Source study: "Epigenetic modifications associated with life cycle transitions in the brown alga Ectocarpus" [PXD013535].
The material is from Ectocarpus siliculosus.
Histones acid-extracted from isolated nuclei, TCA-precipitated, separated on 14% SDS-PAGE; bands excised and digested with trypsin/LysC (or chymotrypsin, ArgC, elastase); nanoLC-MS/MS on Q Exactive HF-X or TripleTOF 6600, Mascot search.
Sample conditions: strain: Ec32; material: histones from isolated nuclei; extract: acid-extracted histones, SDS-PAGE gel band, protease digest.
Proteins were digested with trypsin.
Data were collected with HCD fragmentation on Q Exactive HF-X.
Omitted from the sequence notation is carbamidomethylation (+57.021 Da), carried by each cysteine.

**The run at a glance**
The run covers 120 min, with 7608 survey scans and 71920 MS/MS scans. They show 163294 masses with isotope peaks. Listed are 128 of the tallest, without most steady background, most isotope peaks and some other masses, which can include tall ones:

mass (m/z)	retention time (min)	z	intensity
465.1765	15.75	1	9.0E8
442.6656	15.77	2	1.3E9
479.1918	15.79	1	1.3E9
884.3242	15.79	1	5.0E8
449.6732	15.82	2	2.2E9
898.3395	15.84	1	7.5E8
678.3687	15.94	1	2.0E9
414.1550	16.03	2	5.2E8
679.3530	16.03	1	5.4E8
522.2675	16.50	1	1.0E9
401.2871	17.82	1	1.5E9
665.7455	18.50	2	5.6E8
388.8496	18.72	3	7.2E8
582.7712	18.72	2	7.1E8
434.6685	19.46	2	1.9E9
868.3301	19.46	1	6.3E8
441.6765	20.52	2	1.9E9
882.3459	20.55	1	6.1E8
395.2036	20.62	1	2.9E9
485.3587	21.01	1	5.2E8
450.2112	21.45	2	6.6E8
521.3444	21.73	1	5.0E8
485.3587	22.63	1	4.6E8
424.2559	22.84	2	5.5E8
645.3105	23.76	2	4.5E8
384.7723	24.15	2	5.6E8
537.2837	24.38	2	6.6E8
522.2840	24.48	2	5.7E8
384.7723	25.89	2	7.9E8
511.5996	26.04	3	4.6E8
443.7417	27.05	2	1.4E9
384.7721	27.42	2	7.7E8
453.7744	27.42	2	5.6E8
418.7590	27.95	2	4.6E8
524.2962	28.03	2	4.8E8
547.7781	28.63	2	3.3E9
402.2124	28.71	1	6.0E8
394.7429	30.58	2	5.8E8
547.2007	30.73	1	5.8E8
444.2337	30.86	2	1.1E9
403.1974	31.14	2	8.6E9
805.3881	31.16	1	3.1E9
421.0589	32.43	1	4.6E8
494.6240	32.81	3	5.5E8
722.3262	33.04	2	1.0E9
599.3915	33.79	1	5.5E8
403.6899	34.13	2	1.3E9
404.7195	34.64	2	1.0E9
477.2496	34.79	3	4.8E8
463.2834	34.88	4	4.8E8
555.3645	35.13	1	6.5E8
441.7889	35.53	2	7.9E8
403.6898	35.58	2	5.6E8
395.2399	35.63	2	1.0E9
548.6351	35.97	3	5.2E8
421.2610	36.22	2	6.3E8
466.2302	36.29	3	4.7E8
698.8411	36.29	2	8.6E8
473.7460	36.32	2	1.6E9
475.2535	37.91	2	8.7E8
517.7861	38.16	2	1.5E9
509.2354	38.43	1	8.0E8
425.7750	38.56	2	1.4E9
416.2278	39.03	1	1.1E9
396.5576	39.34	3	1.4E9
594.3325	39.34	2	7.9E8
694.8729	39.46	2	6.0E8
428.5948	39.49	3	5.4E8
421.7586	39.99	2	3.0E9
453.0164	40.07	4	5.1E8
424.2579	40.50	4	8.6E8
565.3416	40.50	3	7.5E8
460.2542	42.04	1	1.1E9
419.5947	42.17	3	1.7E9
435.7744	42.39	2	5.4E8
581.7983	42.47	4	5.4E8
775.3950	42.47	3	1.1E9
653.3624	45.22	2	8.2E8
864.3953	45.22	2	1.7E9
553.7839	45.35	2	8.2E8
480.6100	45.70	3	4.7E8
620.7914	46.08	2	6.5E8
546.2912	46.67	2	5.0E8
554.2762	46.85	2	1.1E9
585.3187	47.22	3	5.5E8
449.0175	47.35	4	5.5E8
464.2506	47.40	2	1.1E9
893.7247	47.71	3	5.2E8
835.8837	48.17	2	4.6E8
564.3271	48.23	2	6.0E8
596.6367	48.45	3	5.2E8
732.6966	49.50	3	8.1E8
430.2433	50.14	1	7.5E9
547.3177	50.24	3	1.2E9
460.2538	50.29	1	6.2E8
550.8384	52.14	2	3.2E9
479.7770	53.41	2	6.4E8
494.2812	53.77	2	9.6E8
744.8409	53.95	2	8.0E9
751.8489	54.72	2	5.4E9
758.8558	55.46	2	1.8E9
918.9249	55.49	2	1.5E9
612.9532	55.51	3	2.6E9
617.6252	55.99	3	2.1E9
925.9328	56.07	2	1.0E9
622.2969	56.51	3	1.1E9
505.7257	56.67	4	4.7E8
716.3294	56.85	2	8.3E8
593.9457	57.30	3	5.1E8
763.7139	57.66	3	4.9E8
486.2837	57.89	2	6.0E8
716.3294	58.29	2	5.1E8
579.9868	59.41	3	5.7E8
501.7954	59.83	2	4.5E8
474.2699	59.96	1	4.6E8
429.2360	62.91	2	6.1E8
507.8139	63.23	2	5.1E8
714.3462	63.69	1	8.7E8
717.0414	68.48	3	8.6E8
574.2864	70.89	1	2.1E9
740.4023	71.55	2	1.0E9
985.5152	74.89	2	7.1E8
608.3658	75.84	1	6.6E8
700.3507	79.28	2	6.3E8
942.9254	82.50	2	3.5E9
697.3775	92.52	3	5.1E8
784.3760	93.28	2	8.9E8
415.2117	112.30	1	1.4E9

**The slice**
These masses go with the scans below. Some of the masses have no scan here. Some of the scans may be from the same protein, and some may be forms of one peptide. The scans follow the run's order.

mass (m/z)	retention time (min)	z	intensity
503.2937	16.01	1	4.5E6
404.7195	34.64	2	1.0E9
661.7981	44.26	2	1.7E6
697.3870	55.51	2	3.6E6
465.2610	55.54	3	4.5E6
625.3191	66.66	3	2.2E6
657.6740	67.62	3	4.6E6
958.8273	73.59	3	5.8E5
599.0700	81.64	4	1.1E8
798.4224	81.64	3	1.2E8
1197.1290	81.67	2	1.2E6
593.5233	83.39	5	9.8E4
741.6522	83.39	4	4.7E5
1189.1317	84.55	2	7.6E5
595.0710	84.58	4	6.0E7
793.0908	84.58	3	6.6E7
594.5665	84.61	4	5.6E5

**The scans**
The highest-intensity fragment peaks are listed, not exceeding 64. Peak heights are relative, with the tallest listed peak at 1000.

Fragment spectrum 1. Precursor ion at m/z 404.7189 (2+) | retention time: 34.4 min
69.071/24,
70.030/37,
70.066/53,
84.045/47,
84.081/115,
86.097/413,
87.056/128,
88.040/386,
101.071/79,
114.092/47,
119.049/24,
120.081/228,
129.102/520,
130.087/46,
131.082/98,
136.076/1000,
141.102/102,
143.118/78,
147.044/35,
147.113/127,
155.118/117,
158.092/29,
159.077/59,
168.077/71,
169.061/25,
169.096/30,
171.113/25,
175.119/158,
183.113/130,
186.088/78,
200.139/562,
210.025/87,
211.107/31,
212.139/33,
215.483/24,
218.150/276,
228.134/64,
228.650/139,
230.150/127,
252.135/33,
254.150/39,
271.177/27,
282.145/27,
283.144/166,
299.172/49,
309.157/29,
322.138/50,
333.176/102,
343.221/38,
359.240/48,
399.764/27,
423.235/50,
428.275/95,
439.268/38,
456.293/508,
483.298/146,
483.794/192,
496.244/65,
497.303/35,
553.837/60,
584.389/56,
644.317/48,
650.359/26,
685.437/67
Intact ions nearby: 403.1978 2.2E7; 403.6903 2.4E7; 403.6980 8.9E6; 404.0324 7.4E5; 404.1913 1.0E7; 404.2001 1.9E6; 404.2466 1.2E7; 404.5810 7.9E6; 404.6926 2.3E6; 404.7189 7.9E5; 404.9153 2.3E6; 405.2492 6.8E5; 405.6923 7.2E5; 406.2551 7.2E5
Labelled peaks: 175.119 [y1 +R], 423.235 [y3 +FT], 650.359 [y5 +NI], 159.077 [b2 +SA], 158.092 [y1-NH3], 131.082 [a2], 86.097 [imm(L/I)], 87.056 [imm(N)], 120.081 [imm(F)]
Candidates:
* SANIFTR	65%
* LQGSFTR	15%
The evidence is split between these peptides.

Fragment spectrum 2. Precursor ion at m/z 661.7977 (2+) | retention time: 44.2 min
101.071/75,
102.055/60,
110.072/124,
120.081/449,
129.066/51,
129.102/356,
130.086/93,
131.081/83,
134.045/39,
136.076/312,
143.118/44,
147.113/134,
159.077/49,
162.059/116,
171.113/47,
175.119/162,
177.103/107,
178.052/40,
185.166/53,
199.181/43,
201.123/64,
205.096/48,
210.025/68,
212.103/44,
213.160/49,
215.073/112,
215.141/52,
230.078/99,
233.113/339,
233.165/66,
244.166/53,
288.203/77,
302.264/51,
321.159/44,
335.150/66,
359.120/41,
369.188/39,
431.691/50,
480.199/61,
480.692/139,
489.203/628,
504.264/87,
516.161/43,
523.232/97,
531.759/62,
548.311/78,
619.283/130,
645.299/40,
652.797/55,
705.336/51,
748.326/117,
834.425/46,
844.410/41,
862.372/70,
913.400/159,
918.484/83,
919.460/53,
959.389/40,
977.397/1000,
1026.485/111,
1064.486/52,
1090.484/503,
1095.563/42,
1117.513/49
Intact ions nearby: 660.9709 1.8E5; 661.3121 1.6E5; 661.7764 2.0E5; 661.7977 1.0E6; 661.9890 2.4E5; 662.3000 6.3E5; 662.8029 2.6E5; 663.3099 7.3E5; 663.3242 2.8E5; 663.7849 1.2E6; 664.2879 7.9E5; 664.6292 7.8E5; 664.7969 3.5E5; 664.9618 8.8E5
Labelled peaks: 134.045 [y1 +D], 233.113 [y2 +V], 504.264 [b4], 619.283 [b5 +D], 748.326 [b6 +E], 862.372 [b7 +N], 431.691 [b7++], 977.397 [b8 +D], 489.203 [b8++], 1090.484 [b9 +L], 913.400 [b8-CH4SO], 959.389 [b8-H2O], 480.199 [b8-H2O++], 480.692 [b8-NH3++], 1026.485 [b9-CH4SO], 652.797 [precursor-H2O++], 185.166 [internal LV-CO], 201.123 [internal SL], 213.160 [internal LV], 230.078 [internal ND], 359.120 [internal DEN], 102.055 [imm(E)]
Candidates:
* M[Oxidation]RSLDENDLVD	99%

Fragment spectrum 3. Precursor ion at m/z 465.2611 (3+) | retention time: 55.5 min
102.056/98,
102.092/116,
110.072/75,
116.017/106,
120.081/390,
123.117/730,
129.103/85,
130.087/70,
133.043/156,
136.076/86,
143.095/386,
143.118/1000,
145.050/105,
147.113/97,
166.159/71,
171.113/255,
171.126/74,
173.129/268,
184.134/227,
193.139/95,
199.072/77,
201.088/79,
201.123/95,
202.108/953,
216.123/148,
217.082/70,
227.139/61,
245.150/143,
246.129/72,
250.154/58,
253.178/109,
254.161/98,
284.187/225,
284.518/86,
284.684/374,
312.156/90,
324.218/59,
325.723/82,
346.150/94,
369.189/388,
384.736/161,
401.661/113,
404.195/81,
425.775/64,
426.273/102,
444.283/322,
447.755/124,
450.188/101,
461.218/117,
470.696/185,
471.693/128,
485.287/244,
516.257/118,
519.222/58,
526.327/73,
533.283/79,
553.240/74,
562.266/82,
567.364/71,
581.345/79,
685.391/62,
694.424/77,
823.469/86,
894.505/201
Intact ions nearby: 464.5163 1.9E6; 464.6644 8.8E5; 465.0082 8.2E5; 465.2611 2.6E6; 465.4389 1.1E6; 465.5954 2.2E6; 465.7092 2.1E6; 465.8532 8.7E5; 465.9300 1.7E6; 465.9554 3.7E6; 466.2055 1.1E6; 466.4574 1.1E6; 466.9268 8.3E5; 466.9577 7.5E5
Labelled peaks: 147.113 [y1 +K], 444.283 [y4 +PSI], 581.345 [y5 +H], 694.424 [y6 +I], 823.469 [y7 +E], 894.505 [y8 +A], 447.755 [y8++], 171.113 [b2 +GL], 129.103 [y1-H2O], 130.087 [y1-NH3], 426.273 [y4-H2O], 143.118 [a2], 102.056 [imm(E)], 110.072 [imm(H)]
Candidates:
* GLESIAEIHPSIK	99%

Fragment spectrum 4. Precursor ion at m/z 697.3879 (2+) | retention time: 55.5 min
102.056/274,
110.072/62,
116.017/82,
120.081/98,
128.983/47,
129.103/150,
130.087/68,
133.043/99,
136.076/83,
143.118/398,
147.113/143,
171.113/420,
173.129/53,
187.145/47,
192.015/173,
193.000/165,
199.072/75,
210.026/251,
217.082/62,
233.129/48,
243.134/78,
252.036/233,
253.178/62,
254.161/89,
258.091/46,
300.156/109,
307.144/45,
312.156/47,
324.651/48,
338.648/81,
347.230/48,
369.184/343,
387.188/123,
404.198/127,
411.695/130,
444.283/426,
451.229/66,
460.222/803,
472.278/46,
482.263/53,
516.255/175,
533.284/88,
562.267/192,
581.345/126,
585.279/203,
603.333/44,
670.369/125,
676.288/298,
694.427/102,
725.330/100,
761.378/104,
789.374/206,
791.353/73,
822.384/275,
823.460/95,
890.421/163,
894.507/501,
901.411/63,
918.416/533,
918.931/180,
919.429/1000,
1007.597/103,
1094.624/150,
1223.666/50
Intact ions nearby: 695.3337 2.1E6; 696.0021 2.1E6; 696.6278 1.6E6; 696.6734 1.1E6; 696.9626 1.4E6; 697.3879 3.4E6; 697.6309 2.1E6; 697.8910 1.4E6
The same neutral mass as scan 3, in a different charge state and at about the same time. The peaks in common include that scan's b2, y1, y4, y5, y6 and y8.
Labelled peaks: 147.113 [y1 +K], 347.230 [y3 +SI], 444.283 [y4 +P], 581.345 [y5 +H], 694.427 [y6 +I], 894.507 [y8 +AE], 1007.597 [y9 +I], 1094.624 [y10 +S], 1223.666 [y11 +E], 171.113 [b2 +GL], 300.156 [b3 +E], 387.188 [b4 +S], 129.103 [y1-H2O], 130.087 [y1-NH3], 603.333 [y11-H2O++], 482.263 [b5-H2O], 143.118 [a2], 451.229 [internal AEIH], 102.056 [imm(E)], 110.072 [imm(H)]
Candidates:
* GLESIAEIHPSIK	99%

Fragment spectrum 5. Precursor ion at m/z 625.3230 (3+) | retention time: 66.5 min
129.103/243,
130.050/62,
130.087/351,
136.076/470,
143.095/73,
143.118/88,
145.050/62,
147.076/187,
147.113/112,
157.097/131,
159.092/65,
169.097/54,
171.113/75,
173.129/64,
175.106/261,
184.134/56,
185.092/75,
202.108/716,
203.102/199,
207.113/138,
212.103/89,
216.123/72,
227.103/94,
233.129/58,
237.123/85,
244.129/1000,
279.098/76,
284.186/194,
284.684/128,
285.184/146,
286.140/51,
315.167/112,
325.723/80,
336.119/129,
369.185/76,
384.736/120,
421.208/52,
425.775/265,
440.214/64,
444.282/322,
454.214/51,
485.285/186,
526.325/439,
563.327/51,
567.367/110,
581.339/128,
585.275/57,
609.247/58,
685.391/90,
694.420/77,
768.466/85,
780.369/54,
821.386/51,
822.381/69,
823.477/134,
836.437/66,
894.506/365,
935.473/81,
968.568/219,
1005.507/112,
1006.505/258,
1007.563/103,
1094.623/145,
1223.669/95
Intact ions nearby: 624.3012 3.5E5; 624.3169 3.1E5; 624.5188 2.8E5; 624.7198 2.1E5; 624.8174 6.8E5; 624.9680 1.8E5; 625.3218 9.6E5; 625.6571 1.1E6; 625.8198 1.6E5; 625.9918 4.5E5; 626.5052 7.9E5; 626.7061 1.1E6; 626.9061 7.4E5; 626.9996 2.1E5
Relative to scan 3, this peptide measures about 480.19 Da heavier. The peaks in common include that scan's y1, y4, y5, y6, y7 and y8.
Labelled peaks: 147.113 [y1 +K], 444.282 [y4 +PSI], 581.339 [y5 +H], 694.420 [y6 +I], 823.477 [y7 +E], 894.506 [y8 +A], 1094.623 [y10 +SI], 1223.669 [y11 +E], 836.437 [y15++], 203.102 [b2 +TT], 129.103 [y1-H2O], 130.087 [y1-NH3], 563.327 [y5-H2O], 185.092 [b2-H2O], 175.106 [a2], 286.140 [internal DGL], 336.119 [internal YDG], 136.076 [imm(Y)]
Candidates:
* TTYDGLESIAEIHPSIK	99%

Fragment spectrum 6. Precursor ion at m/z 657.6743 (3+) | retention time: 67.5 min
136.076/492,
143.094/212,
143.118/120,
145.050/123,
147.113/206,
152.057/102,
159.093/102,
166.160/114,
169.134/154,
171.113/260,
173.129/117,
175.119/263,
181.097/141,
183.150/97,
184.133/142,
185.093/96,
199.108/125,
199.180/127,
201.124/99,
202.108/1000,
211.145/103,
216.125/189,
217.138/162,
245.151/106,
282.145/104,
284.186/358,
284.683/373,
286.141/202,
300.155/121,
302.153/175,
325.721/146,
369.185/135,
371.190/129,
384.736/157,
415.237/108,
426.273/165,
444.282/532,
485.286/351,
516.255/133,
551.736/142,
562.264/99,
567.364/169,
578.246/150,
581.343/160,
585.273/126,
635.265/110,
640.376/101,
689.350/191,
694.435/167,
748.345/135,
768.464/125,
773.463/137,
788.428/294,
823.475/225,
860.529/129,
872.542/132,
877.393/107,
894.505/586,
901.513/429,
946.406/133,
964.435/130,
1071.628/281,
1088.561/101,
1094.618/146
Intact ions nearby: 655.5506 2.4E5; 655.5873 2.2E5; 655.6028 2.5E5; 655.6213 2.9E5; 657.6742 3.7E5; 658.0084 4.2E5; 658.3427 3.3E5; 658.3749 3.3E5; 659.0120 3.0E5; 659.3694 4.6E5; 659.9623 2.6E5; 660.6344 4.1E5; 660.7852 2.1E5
Compared with scan 5, this peptide measures about 97.05 Da heavier. The peaks in common include that scan's y1, y4, y5, y6, y7, y8 and y10. Shifted by that mass: that scan's b2 to 300.155 (b3 here).
Labelled peaks: 147.113 [y1 +K], 444.282 [y4 +PSI], 581.343 [y5 +H], 694.435 [y6 +I], 823.475 [y7 +E], 894.505 [y8 +A], 1094.618 [y10 +SI], 199.108 [b2 +PT], 300.155 [b3 +T], 578.246 [b5 +YD], 635.265 [b6 +G], 748.345 [b7 +L], 877.393 [b8 +E], 964.435 [b9 +S], 426.273 [y4-H2O], 181.097 [b2-H2O], 282.145 [b3-H2O], 946.406 [b9-H2O], 171.113 [a2], 286.141 [internal DGL], 136.076 [imm(Y)]
Candidates:
* PTTYDGLESIAEIHPSIK	99%

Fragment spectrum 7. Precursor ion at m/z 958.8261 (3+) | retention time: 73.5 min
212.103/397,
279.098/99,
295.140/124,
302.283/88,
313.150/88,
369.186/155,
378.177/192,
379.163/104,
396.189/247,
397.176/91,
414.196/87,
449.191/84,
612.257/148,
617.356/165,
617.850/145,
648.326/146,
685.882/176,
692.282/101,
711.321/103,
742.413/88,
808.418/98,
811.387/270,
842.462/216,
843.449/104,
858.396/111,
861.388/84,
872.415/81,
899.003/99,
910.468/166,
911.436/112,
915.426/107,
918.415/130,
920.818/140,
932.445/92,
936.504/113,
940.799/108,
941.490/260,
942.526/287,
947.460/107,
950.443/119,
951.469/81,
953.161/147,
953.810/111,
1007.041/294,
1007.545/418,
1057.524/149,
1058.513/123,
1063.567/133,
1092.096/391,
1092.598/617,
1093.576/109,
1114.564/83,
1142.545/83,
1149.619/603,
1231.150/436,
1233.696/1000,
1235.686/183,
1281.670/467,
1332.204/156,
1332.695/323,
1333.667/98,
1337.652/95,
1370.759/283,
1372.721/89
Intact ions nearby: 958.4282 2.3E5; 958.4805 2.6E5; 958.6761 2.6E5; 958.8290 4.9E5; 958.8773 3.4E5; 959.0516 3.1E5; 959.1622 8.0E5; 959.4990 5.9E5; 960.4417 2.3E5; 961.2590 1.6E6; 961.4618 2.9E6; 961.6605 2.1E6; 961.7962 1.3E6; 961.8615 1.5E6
Labelled peaks: 808.418 [y7], 1233.696 [y11], 617.356 [y11++], 1370.759 [y12 +H], 685.882 [y12++], 742.413 [y13++ +I], 842.462 [y15++ +AE], 899.003 [y16++ +I], 942.526 [y17++ +S], 1007.041 [y18++ +E], 1063.567 [y19++ +L], 1092.096 [y20++ +G], 1149.619 [y21++ +D], 1231.150 [y22++ +Y], 1281.670 [y23++ +T], 1332.204 [y24++ +T], 920.818 [y25+++ +P], 212.103 [b2 +NP], 313.150 [b3 +T], 414.196 [b4 +T], 692.282 [b6 +YD], 295.140 [b3-H2O], 396.189 [b4-H2O], 397.176 [b4-NH3], 861.388 [b16-NH3++], 953.161 [precursor-NH3+++], 279.098 [internal YD], 1007.545 [y18++ M+1], 1092.598 [y20++ M+1], 1332.695 [y24++ M+1]
Candidates:
* NPTTYDGLESIAEIHPSIKSANIFTR	99%

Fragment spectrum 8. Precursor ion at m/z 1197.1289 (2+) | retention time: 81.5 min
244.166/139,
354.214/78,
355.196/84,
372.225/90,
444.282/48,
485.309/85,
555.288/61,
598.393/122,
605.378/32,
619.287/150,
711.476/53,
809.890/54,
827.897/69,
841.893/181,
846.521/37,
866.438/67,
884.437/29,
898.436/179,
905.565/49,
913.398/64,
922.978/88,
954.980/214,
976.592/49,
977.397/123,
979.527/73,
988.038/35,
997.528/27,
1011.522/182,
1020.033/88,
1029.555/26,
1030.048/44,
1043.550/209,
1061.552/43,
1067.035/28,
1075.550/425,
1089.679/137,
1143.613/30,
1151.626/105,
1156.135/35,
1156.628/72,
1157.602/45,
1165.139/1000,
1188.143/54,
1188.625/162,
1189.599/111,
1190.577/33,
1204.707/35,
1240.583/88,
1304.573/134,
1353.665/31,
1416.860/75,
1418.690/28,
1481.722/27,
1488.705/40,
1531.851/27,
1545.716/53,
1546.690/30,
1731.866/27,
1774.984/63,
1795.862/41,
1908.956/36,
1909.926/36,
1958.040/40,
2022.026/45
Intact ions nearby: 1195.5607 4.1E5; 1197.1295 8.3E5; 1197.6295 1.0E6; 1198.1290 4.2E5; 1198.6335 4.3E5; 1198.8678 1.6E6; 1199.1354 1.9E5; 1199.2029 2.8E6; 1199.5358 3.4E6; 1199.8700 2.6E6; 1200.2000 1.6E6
Relative to scan 2, the neutral mass is about 1070.66 Da heavier. Shared peaks include scan 2's b5 and b8. Shifted by that mass: scan 2's y1 to 1204.707 (y11 here).
Labelled peaks: 244.166 [y2 +PK], 372.225 [y3 +Q], 485.309 [y4 +L], 598.393 [y5 +L], 711.476 [y6 +I], 905.565 [y8 +GH], 976.592 [y9 +A], 1089.679 [y10 +I], 1204.707 [y11 +D], 1416.860 [y13 +LV], 1774.984 [y16 +END], 619.287 [b5], 977.397 [b8 +END], 1304.573 [b11 +LVD], 1488.705 [b13 +IA], 1545.716 [b14 +G], 841.893 [b15++ +H], 1795.862 [b16 +I], 898.436 [b16++], 1908.956 [b17 +L], 954.980 [b17++], 2022.026 [b18 +L], 1011.522 [b18++], 1075.550 [b19++ +Q], 354.214 [y3-H2O], 355.196 [y3-NH3], 555.288 [b5-CH4SO], 913.398 [b8-CH4SO], 1240.583 [b11-CH4SO], 1353.665 [b12-CH4SO], 1481.722 [b14-CH4SO], 1731.866 [b16-CH4SO], 1958.040 [b18-CH4SO], 1067.035 [b19-NH3++], 1188.625 [precursor-NH3++]
Candidates:
* M[Oxidation]RSLDENDLVDIAGHILLQPK	99%

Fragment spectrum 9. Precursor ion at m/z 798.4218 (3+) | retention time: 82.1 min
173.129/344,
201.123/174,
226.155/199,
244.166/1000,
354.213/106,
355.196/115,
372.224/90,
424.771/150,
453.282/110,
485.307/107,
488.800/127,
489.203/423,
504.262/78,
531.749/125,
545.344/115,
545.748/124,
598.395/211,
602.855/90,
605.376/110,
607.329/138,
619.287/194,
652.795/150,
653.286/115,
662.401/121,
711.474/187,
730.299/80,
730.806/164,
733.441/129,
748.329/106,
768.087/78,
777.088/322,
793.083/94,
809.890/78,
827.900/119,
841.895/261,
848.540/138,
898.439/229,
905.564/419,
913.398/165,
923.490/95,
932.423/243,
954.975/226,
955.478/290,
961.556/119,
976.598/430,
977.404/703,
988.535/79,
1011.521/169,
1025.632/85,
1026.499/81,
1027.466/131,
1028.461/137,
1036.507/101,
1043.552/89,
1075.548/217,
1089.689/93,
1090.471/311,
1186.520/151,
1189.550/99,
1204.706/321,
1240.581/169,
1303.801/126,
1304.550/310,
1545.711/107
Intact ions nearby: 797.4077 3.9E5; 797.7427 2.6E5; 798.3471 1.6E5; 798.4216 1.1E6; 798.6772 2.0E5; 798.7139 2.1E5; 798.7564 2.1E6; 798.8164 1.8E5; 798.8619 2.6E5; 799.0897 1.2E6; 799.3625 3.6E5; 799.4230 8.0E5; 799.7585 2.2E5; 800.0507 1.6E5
The same neutral mass as scan 8, in a different charge state. The peaks in common include that scan's y3, y4, y5, y6, y8, y9, y10 and y11.
Labelled peaks: 244.166 [y2 +PK], 372.224 [y3 +Q], 485.307 [y4 +L], 598.395 [y5 +L], 711.474 [y6 +I], 848.540 [y7 +H], 424.771 [y7++], 905.564 [y8 +G], 453.282 [y8++], 976.598 [y9 +A], 488.800 [y9++], 1089.689 [y10 +I], 545.344 [y10++], 1204.706 [y11 +D], 602.855 [y11++], 504.262 [b4], 619.287 [b5 +D], 748.329 [b6 +E], 977.404 [b8 +ND], 489.203 [b8++], 1090.471 [b9 +L], 545.748 [b9++], 1189.550 [b10 +V], 652.795 [b11++ +D], 1545.711 [b14 +IAG], 841.895 [b15++ +H], 898.439 [b16++ +I], 954.975 [b17++ +L], 1011.521 [b18++ +L], 1075.548 [b19++ +Q], 226.155 [y2-H2O], 354.213 [y3-H2O], 355.196 [y3-NH3], 913.398 [b8-CH4SO], 1240.581 [b11-CH4SO], 777.088 [precursor-CH4SO+++], 173.129 [internal SL-CO], 201.123 [internal SL], 955.478 [b17++ M+1]
Candidates:
* M[Oxidation]RSLDENDLVDIAGHILLQPK	99%

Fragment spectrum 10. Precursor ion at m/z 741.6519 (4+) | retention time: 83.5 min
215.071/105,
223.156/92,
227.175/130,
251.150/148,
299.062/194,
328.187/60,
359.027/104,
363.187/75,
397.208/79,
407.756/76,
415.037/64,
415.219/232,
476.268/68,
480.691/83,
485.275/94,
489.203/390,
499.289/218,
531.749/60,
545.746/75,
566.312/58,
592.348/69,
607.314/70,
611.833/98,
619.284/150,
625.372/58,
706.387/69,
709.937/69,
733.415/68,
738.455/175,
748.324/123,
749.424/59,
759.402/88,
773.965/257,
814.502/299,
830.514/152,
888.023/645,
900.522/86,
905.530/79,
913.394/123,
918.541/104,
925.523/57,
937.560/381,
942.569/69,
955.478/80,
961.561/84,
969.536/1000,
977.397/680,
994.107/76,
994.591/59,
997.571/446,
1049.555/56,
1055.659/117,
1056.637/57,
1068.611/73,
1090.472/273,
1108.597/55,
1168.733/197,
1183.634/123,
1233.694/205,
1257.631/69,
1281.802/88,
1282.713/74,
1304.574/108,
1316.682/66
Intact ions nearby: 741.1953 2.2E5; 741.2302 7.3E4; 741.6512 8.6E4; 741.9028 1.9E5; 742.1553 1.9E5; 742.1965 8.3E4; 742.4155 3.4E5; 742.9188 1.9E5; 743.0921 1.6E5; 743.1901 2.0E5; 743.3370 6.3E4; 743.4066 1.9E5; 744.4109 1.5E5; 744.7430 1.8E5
Relative to scan 9, the neutral mass is about 570.33 Da heavier. Shared peaks include scan 9's b5, b6, b8, b8++, b9 and b9++. Moved by the same mass: scan 9's y2 to 814.502 (y7 here), y3 to 942.569 (y8 here), y4 to 1055.659 (y9 here), y5 to 1168.733 (y10 here), y6 to 1281.802 (y11 here).
Labelled peaks: 363.187 [y3 +SEK], 476.268 [y4 +L], 814.502 [y7 +PKI], 407.756 [y7++], 942.569 [y8 +Q], 1055.659 [y9 +L], 1168.733 [y10 +L], 1281.802 [y11 +I], 709.937 [y12++ +H], 738.455 [y13++ +G], 773.965 [y14++ +A], 830.514 [y15++ +I], 888.023 [y16++ +D], 592.348 [y16+++], 937.560 [y17++ +V], 625.372 [y17+++], 994.107 [y18++ +L], 619.284 [b5], 748.324 [b6 +E], 977.397 [b8 +ND], 489.203 [b8++], 1090.472 [b9 +L], 545.746 [b9++], 1304.574 [b11 +VD], 925.523 [y8-NH3], 913.394 [b8-CH4SO], 480.691 [b8-NH3++], 223.156 [internal HI-CO], 227.175 [internal IL], 251.150 [internal HI], 328.187 [internal DLV]
Candidates:
* M[Oxidation]RSLDENDLVDIAGHILLQPKILSEK	99%

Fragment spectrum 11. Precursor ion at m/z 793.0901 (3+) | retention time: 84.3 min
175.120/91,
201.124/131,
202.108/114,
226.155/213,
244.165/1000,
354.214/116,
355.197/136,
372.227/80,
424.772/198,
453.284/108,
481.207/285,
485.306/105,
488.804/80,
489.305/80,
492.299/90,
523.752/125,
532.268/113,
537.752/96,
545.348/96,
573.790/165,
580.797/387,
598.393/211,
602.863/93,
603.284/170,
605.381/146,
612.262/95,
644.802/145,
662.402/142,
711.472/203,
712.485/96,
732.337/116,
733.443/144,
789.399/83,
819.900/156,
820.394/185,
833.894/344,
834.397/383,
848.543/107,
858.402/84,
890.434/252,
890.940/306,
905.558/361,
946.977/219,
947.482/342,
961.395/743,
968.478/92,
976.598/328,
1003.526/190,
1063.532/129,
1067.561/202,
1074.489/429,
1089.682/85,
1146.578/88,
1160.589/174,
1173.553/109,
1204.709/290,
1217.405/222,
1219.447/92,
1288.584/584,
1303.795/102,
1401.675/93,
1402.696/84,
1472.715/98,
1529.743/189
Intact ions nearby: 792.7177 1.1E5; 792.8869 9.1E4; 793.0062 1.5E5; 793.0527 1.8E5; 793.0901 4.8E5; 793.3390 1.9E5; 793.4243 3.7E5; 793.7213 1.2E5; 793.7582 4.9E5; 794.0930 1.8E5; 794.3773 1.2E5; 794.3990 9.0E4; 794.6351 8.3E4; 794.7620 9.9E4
Compared with scan 8, the neutral mass is about 15.99 Da lighter. The peaks in common include scan 8's y3, y4, y5, y6, y8, y9, y10 and y11. Moved by the same mass: that scan's b5 to 603.284, b8 to 961.395, b11 to 1288.584, b13 to 1472.715, b14 to 1529.743.
Labelled peaks: 244.165 [y2 +PK], 372.227 [y3 +Q], 485.306 [y4 +L], 598.393 [y5 +L], 711.472 [y6 +I], 848.543 [y7 +H], 424.772 [y7++], 905.558 [y8 +G], 453.284 [y8++], 976.598 [y9 +A], 488.804 [y9++], 1089.682 [y10 +I], 545.348 [y10++], 1204.709 [y11 +D], 602.863 [y11++], 1303.795 [y12 +V], 603.284 [b5], 732.337 [b6 +E], 961.395 [b8 +ND], 481.207 [b8++], 1074.489 [b9 +L], 537.752 [b9++], 1173.553 [b10 +V], 1288.584 [b11 +D], 644.802 [b11++], 1401.675 [b12 +I], 1472.715 [b13 +A], 1529.743 [b14 +G], 833.894 [b15++ +H], 890.434 [b16++ +I], 946.977 [b17++ +L], 1003.526 [b18++ +L], 1067.561 [b19++ +Q], 226.155 [y2-H2O], 354.214 [y3-H2O], 355.197 [y3-NH3], 201.124 [internal SL], 489.305 [y9++ M+1], 834.397 [b15++ M+1], 890.940 [b16++ M+1], 947.482 [b17++ M+1]
Candidates:
* MRSLDENDLVDIAGHILLQPK	99%

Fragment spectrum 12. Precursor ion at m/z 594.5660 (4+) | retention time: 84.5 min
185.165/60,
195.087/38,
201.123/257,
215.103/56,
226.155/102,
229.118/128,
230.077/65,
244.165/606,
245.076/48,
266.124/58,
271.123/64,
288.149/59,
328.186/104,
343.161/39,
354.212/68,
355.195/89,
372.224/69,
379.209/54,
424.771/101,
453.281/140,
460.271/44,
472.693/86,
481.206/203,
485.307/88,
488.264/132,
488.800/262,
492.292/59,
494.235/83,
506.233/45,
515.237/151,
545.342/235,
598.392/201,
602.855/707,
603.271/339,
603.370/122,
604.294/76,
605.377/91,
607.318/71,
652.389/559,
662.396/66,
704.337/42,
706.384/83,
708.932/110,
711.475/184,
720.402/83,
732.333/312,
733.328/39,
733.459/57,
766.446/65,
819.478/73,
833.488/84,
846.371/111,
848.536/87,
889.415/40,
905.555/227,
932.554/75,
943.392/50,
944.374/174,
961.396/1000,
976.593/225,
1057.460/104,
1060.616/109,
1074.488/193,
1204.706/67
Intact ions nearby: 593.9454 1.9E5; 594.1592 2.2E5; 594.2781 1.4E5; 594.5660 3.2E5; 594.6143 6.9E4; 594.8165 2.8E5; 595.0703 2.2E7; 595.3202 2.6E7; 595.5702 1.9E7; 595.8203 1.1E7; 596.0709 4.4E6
Compared with scan 8, this peptide measures about 18.01 Da lighter. Shared peaks include scan 8's y2, y3, y4, y5, y6, y8, y9 and y11.
Labelled peaks: 244.165 [y2 +PK], 372.224 [y3 +Q], 485.307 [y4 +L], 598.392 [y5 +L], 711.475 [y6 +I], 848.536 [y7 +H], 424.771 [y7++], 905.555 [y8 +G], 453.281 [y8++], 976.593 [y9 +A], 488.800 [y9++], 545.342 [y10++ +I], 1204.706 [y11 +D], 602.855 [y11++], 652.389 [y12++ +V], 708.932 [y13++ +L], 766.446 [y14++ +D], 226.155 [y2-H2O], 354.212 [y3-H2O], 355.195 [y3-NH3], 195.087 [internal GH], 201.123 [internal SL], 215.103 [internal VD], 229.118 [internal DL], 230.077 [internal ND], 266.124 [internal AGH], 328.186 [internal DLV], 343.161 [internal NDL], 379.209 [internal IAGH]
Candidates:
* M[Oxidation]RSLD[Dehydrated]ENDLVDIAGHILLQPK	55%
* M[Oxidation]RS[Dehydrated]LDENDLVDIAGHILLQPK	20%
* M[Oxidation]RSLDEND[Dehydrated]LVDIAGHILLQPK	10%
Positional isomers that this scan does not fully resolve.

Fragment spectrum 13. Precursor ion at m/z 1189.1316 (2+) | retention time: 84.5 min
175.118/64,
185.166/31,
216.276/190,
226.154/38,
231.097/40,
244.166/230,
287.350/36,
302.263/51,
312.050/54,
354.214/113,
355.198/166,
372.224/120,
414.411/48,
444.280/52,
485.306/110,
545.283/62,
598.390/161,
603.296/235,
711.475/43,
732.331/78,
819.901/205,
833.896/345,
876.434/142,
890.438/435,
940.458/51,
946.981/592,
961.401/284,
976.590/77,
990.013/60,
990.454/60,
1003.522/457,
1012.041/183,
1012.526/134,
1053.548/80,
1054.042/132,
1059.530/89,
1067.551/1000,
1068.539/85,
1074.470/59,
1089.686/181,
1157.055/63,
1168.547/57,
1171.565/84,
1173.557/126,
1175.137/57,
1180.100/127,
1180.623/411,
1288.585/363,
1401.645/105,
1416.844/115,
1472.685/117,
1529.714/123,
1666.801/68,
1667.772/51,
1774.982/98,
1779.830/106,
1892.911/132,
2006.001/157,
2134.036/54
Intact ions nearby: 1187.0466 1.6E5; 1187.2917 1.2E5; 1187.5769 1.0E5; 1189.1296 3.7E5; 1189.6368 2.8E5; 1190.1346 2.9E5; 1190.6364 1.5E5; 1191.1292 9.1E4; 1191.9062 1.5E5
The same neutral mass as scan 11, at another charge and at about the same time. Shared peaks include that scan's b19++, y2, y3, y4, y5, y6, y9 and y10.
Labelled peaks: 244.166 [y2 +PK], 372.224 [y3 +Q], 485.306 [y4 +L], 598.390 [y5 +L], 711.475 [y6 +I], 976.590 [y9 +AGH], 1089.686 [y10 +I], 1416.844 [y13 +LVD], 1774.982 [y16 +END], 603.296 [b5], 732.331 [b6 +E], 961.401 [b8 +ND], 1074.470 [b9 +L], 1173.557 [b10 +V], 1288.585 [b11 +D], 1401.645 [b12 +I], 1472.685 [b13 +A], 1529.714 [b14 +G], 1666.801 [b15 +H], 833.896 [b15++], 890.438 [b16++ +I], 946.981 [b17++ +L], 2006.001 [b18 +L], 1003.522 [b18++], 1067.551 [b19++ +Q], 226.154 [y2-H2O], 354.214 [y3-H2O], 355.198 [y3-NH3], 1180.623 [precursor-NH3++]
Candidates:
* MRSLDENDLVDIAGHILLQPK	99%

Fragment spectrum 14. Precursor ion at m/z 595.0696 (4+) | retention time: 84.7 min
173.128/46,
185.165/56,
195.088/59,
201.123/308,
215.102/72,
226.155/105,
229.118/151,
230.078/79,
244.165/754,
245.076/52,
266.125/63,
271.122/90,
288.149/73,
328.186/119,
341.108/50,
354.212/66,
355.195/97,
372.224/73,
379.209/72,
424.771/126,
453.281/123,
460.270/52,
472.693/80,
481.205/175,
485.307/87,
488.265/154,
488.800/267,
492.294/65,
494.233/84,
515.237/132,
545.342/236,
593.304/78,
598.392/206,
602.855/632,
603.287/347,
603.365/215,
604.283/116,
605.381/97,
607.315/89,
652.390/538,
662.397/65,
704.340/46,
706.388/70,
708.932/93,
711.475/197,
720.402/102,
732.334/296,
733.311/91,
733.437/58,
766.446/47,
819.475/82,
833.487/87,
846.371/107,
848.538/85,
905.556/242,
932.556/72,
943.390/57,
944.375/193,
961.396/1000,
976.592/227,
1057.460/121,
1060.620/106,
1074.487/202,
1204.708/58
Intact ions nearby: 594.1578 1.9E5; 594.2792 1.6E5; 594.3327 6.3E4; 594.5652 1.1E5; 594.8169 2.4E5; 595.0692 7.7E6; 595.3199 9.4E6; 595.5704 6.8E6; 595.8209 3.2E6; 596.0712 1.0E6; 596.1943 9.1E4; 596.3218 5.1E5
The same neutral mass as scan 13, in a different charge state and at about the same time. Recurring here: that scan's b8, b9, y2, y3, y4, y5, y6 and y9.
Labelled peaks: 244.165 [y2 +PK], 372.224 [y3 +Q], 485.307 [y4 +L], 598.392 [y5 +L], 711.475 [y6 +I], 848.538 [y7 +H], 424.771 [y7++], 905.556 [y8 +G], 453.281 [y8++], 976.592 [y9 +A], 488.800 [y9++], 545.342 [y10++ +I], 1204.708 [y11 +D], 602.855 [y11++], 652.390 [y12++ +V], 708.932 [y13++ +L], 766.446 [y14++ +D], 288.149 [b2 +MR], 488.265 [b4 +SL], 603.287 [b5 +D], 732.334 [b6 +E], 846.371 [b7 +N], 961.396 [b8 +D], 481.205 [b8++], 1074.487 [b9 +L], 226.155 [y2-H2O], 354.212 [y3-H2O], 355.195 [y3-NH3], 271.122 [b2-NH3], 943.390 [b8-H2O], 944.375 [b8-NH3], 472.693 [b8-NH3++], 1057.460 [b9-NH3], 460.270 [a4], 704.340 [a6], 173.128 [internal SL-CO], 195.088 [internal GH], 201.123 [internal SL], 215.102 [internal VD], 229.118 [internal LD], 230.078 [internal ND], 245.076 [internal DE], 266.125 [internal AGH], 328.186 [internal DLV], 379.209 [internal IAGH]
Candidates:
* MRSLDENDLVDIAGHILLQPK	99%

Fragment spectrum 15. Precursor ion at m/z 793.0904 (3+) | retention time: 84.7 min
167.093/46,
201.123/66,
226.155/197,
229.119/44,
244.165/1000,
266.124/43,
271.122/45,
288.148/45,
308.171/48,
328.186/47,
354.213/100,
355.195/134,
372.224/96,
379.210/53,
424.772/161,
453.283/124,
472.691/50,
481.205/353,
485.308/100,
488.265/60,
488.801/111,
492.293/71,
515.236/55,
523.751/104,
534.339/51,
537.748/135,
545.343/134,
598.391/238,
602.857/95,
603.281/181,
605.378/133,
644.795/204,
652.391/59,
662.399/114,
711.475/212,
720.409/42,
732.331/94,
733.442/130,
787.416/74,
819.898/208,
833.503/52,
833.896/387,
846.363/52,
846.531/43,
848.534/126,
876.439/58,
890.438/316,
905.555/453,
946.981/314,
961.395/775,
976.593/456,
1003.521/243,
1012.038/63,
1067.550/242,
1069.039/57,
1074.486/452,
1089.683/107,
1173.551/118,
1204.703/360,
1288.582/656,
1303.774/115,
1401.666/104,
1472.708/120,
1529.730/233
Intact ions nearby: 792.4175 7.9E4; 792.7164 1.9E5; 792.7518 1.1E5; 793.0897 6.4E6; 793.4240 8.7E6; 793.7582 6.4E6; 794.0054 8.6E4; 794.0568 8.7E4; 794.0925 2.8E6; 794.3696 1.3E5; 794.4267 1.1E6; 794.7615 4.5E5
The same neutral mass as scan 14, in a different charge state and at about the same time. Recurring here: that scan's y8, y8++, y9, y9++, y10++, y11, y11++ and y12++.
Labelled peaks: 244.165 [y2 +PK], 372.224 [y3 +Q], 485.308 [y4 +L], 598.391 [y5 +L], 711.475 [y6 +I], 848.534 [y7 +H], 424.772 [y7++], 905.555 [y8 +G], 453.283 [y8++], 976.593 [y9 +A], 488.801 [y9++], 1089.683 [y10 +I], 545.343 [y10++], 1204.703 [y11 +D], 602.857 [y11++], 1303.774 [y12 +V], 652.391 [y12++], 288.148 [b2 +MR], 488.265 [b4 +SL], 732.331 [b6 +DE], 961.395 [b8 +ND], 481.205 [b8++], 1074.486 [b9 +L], 537.748 [b9++], 1173.551 [b10 +V], 1288.582 [b11 +D], 644.795 [b11++], 1401.666 [b12 +I], 1472.708 [b13 +A], 1529.730 [b14 +G], 833.896 [b15++ +H], 890.438 [b16++ +I], 946.981 [b17++ +L], 1003.521 [b18++ +L], 1067.550 [b19++ +Q], 226.155 [y2-H2O], 354.213 [y3-H2O], 355.195 [y3-NH3], 271.122 [b2-NH3], 472.691 [b8-NH3++], 787.416 [precursor-NH3+++], 201.123 [internal SL], 229.119 [internal LD], 266.124 [internal AGH], 308.171 [internal GHI], 328.186 [internal DLV], 379.210 [internal IAGH]
Candidates:
* MRSLDENDLVDIAGHILLQPK	99%

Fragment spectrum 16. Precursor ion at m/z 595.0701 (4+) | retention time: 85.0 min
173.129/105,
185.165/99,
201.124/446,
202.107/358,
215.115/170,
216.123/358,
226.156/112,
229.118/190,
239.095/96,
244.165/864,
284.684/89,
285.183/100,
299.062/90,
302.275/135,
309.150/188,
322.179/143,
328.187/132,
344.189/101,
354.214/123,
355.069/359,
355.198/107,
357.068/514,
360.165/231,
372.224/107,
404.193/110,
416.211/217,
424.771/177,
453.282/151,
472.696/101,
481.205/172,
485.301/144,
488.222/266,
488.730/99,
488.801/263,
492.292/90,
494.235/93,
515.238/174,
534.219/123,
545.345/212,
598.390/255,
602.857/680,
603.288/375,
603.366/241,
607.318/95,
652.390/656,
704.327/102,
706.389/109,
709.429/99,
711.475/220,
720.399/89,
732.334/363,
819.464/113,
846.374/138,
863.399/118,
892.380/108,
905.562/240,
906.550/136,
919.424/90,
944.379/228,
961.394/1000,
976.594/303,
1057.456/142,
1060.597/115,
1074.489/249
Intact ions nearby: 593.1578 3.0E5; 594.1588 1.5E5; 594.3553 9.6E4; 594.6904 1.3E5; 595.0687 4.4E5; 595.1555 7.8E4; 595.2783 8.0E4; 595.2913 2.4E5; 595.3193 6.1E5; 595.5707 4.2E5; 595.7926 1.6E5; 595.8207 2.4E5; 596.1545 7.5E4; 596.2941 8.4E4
The same neutral mass as scan 15, at another charge and at about the same time. Shared peaks include that scan's y7++, y8, y8++, y9, y9++, y10++, y11++ and y12++.
Labelled peaks: 244.165 [y2 +PK], 372.224 [y3 +Q], 598.390 [y5 +LL], 711.475 [y6 +I], 424.771 [y7++ +H], 905.562 [y8 +G], 453.282 [y8++], 976.594 [y9 +A], 488.801 [y9++], 545.345 [y10++ +I], 602.857 [y11++ +D], 652.390 [y12++ +V], 603.288 [b5], 732.334 [b6 +E], 846.374 [b7 +N], 961.394 [b8 +D], 481.205 [b8++], 1074.489 [b9 +L], 226.156 [y2-H2O], 354.214 [y3-H2O], 355.198 [y3-NH3], 944.379 [b8-NH3], 472.696 [b8-NH3++], 1057.456 [b9-NH3], 173.129 [internal SL-CO], 201.124 [internal SL], 229.118 [internal LD], 328.187 [internal DLV]
Candidates:
* MRSLDENDLVDIAGHILLQPK	99%

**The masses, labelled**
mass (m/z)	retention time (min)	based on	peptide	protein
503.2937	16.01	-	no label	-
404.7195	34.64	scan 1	SANIFTR (uncertain)	psbV, if the peptide is right
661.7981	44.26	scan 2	M[Oxidation]RSLDENDLVD	psbV
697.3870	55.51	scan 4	GLESIAEIHPSIK	psbV
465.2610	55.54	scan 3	GLESIAEIHPSIK	psbV
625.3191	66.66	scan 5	TTYDGLESIAEIHPSIK	psbV
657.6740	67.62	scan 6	PTTYDGLESIAEIHPSIK	psbV
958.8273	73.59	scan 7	NPTTYDGLESIAEIHPSIKSANIFTR	psbV
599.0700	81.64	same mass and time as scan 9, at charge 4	M[Oxidation]RSLDENDLVDIAGHILLQPK	psbV
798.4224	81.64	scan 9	M[Oxidation]RSLDENDLVDIAGHILLQPK	psbV
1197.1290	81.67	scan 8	M[Oxidation]RSLDENDLVDIAGHILLQPK	psbV
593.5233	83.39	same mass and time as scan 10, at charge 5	M[Oxidation]RSLDENDLVDIAGHILLQPKILSEK	psbV
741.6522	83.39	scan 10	M[Oxidation]RSLDENDLVDIAGHILLQPKILSEK	psbV
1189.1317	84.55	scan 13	MRSLDENDLVDIAGHILLQPK	psbV
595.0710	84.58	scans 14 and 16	MRSLDENDLVDIAGHILLQPK	psbV
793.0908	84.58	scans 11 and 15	MRSLDENDLVDIAGHILLQPK	psbV
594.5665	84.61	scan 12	M[Oxidation]RSLD[Dehydrated]ENDLVDIAGHILLQPK (site uncertain)	psbV

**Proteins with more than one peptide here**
- Scans 2, 3, 4, 5, 6, 7, 8, 9, 10, 11, 12, 13, 14, 15 and 16: 7 peptides of Photosystem II extrinsic protein V (psbV, D1J771). These scans cover residues 102-153 of its 161 residues. Scan 1 may belong here too.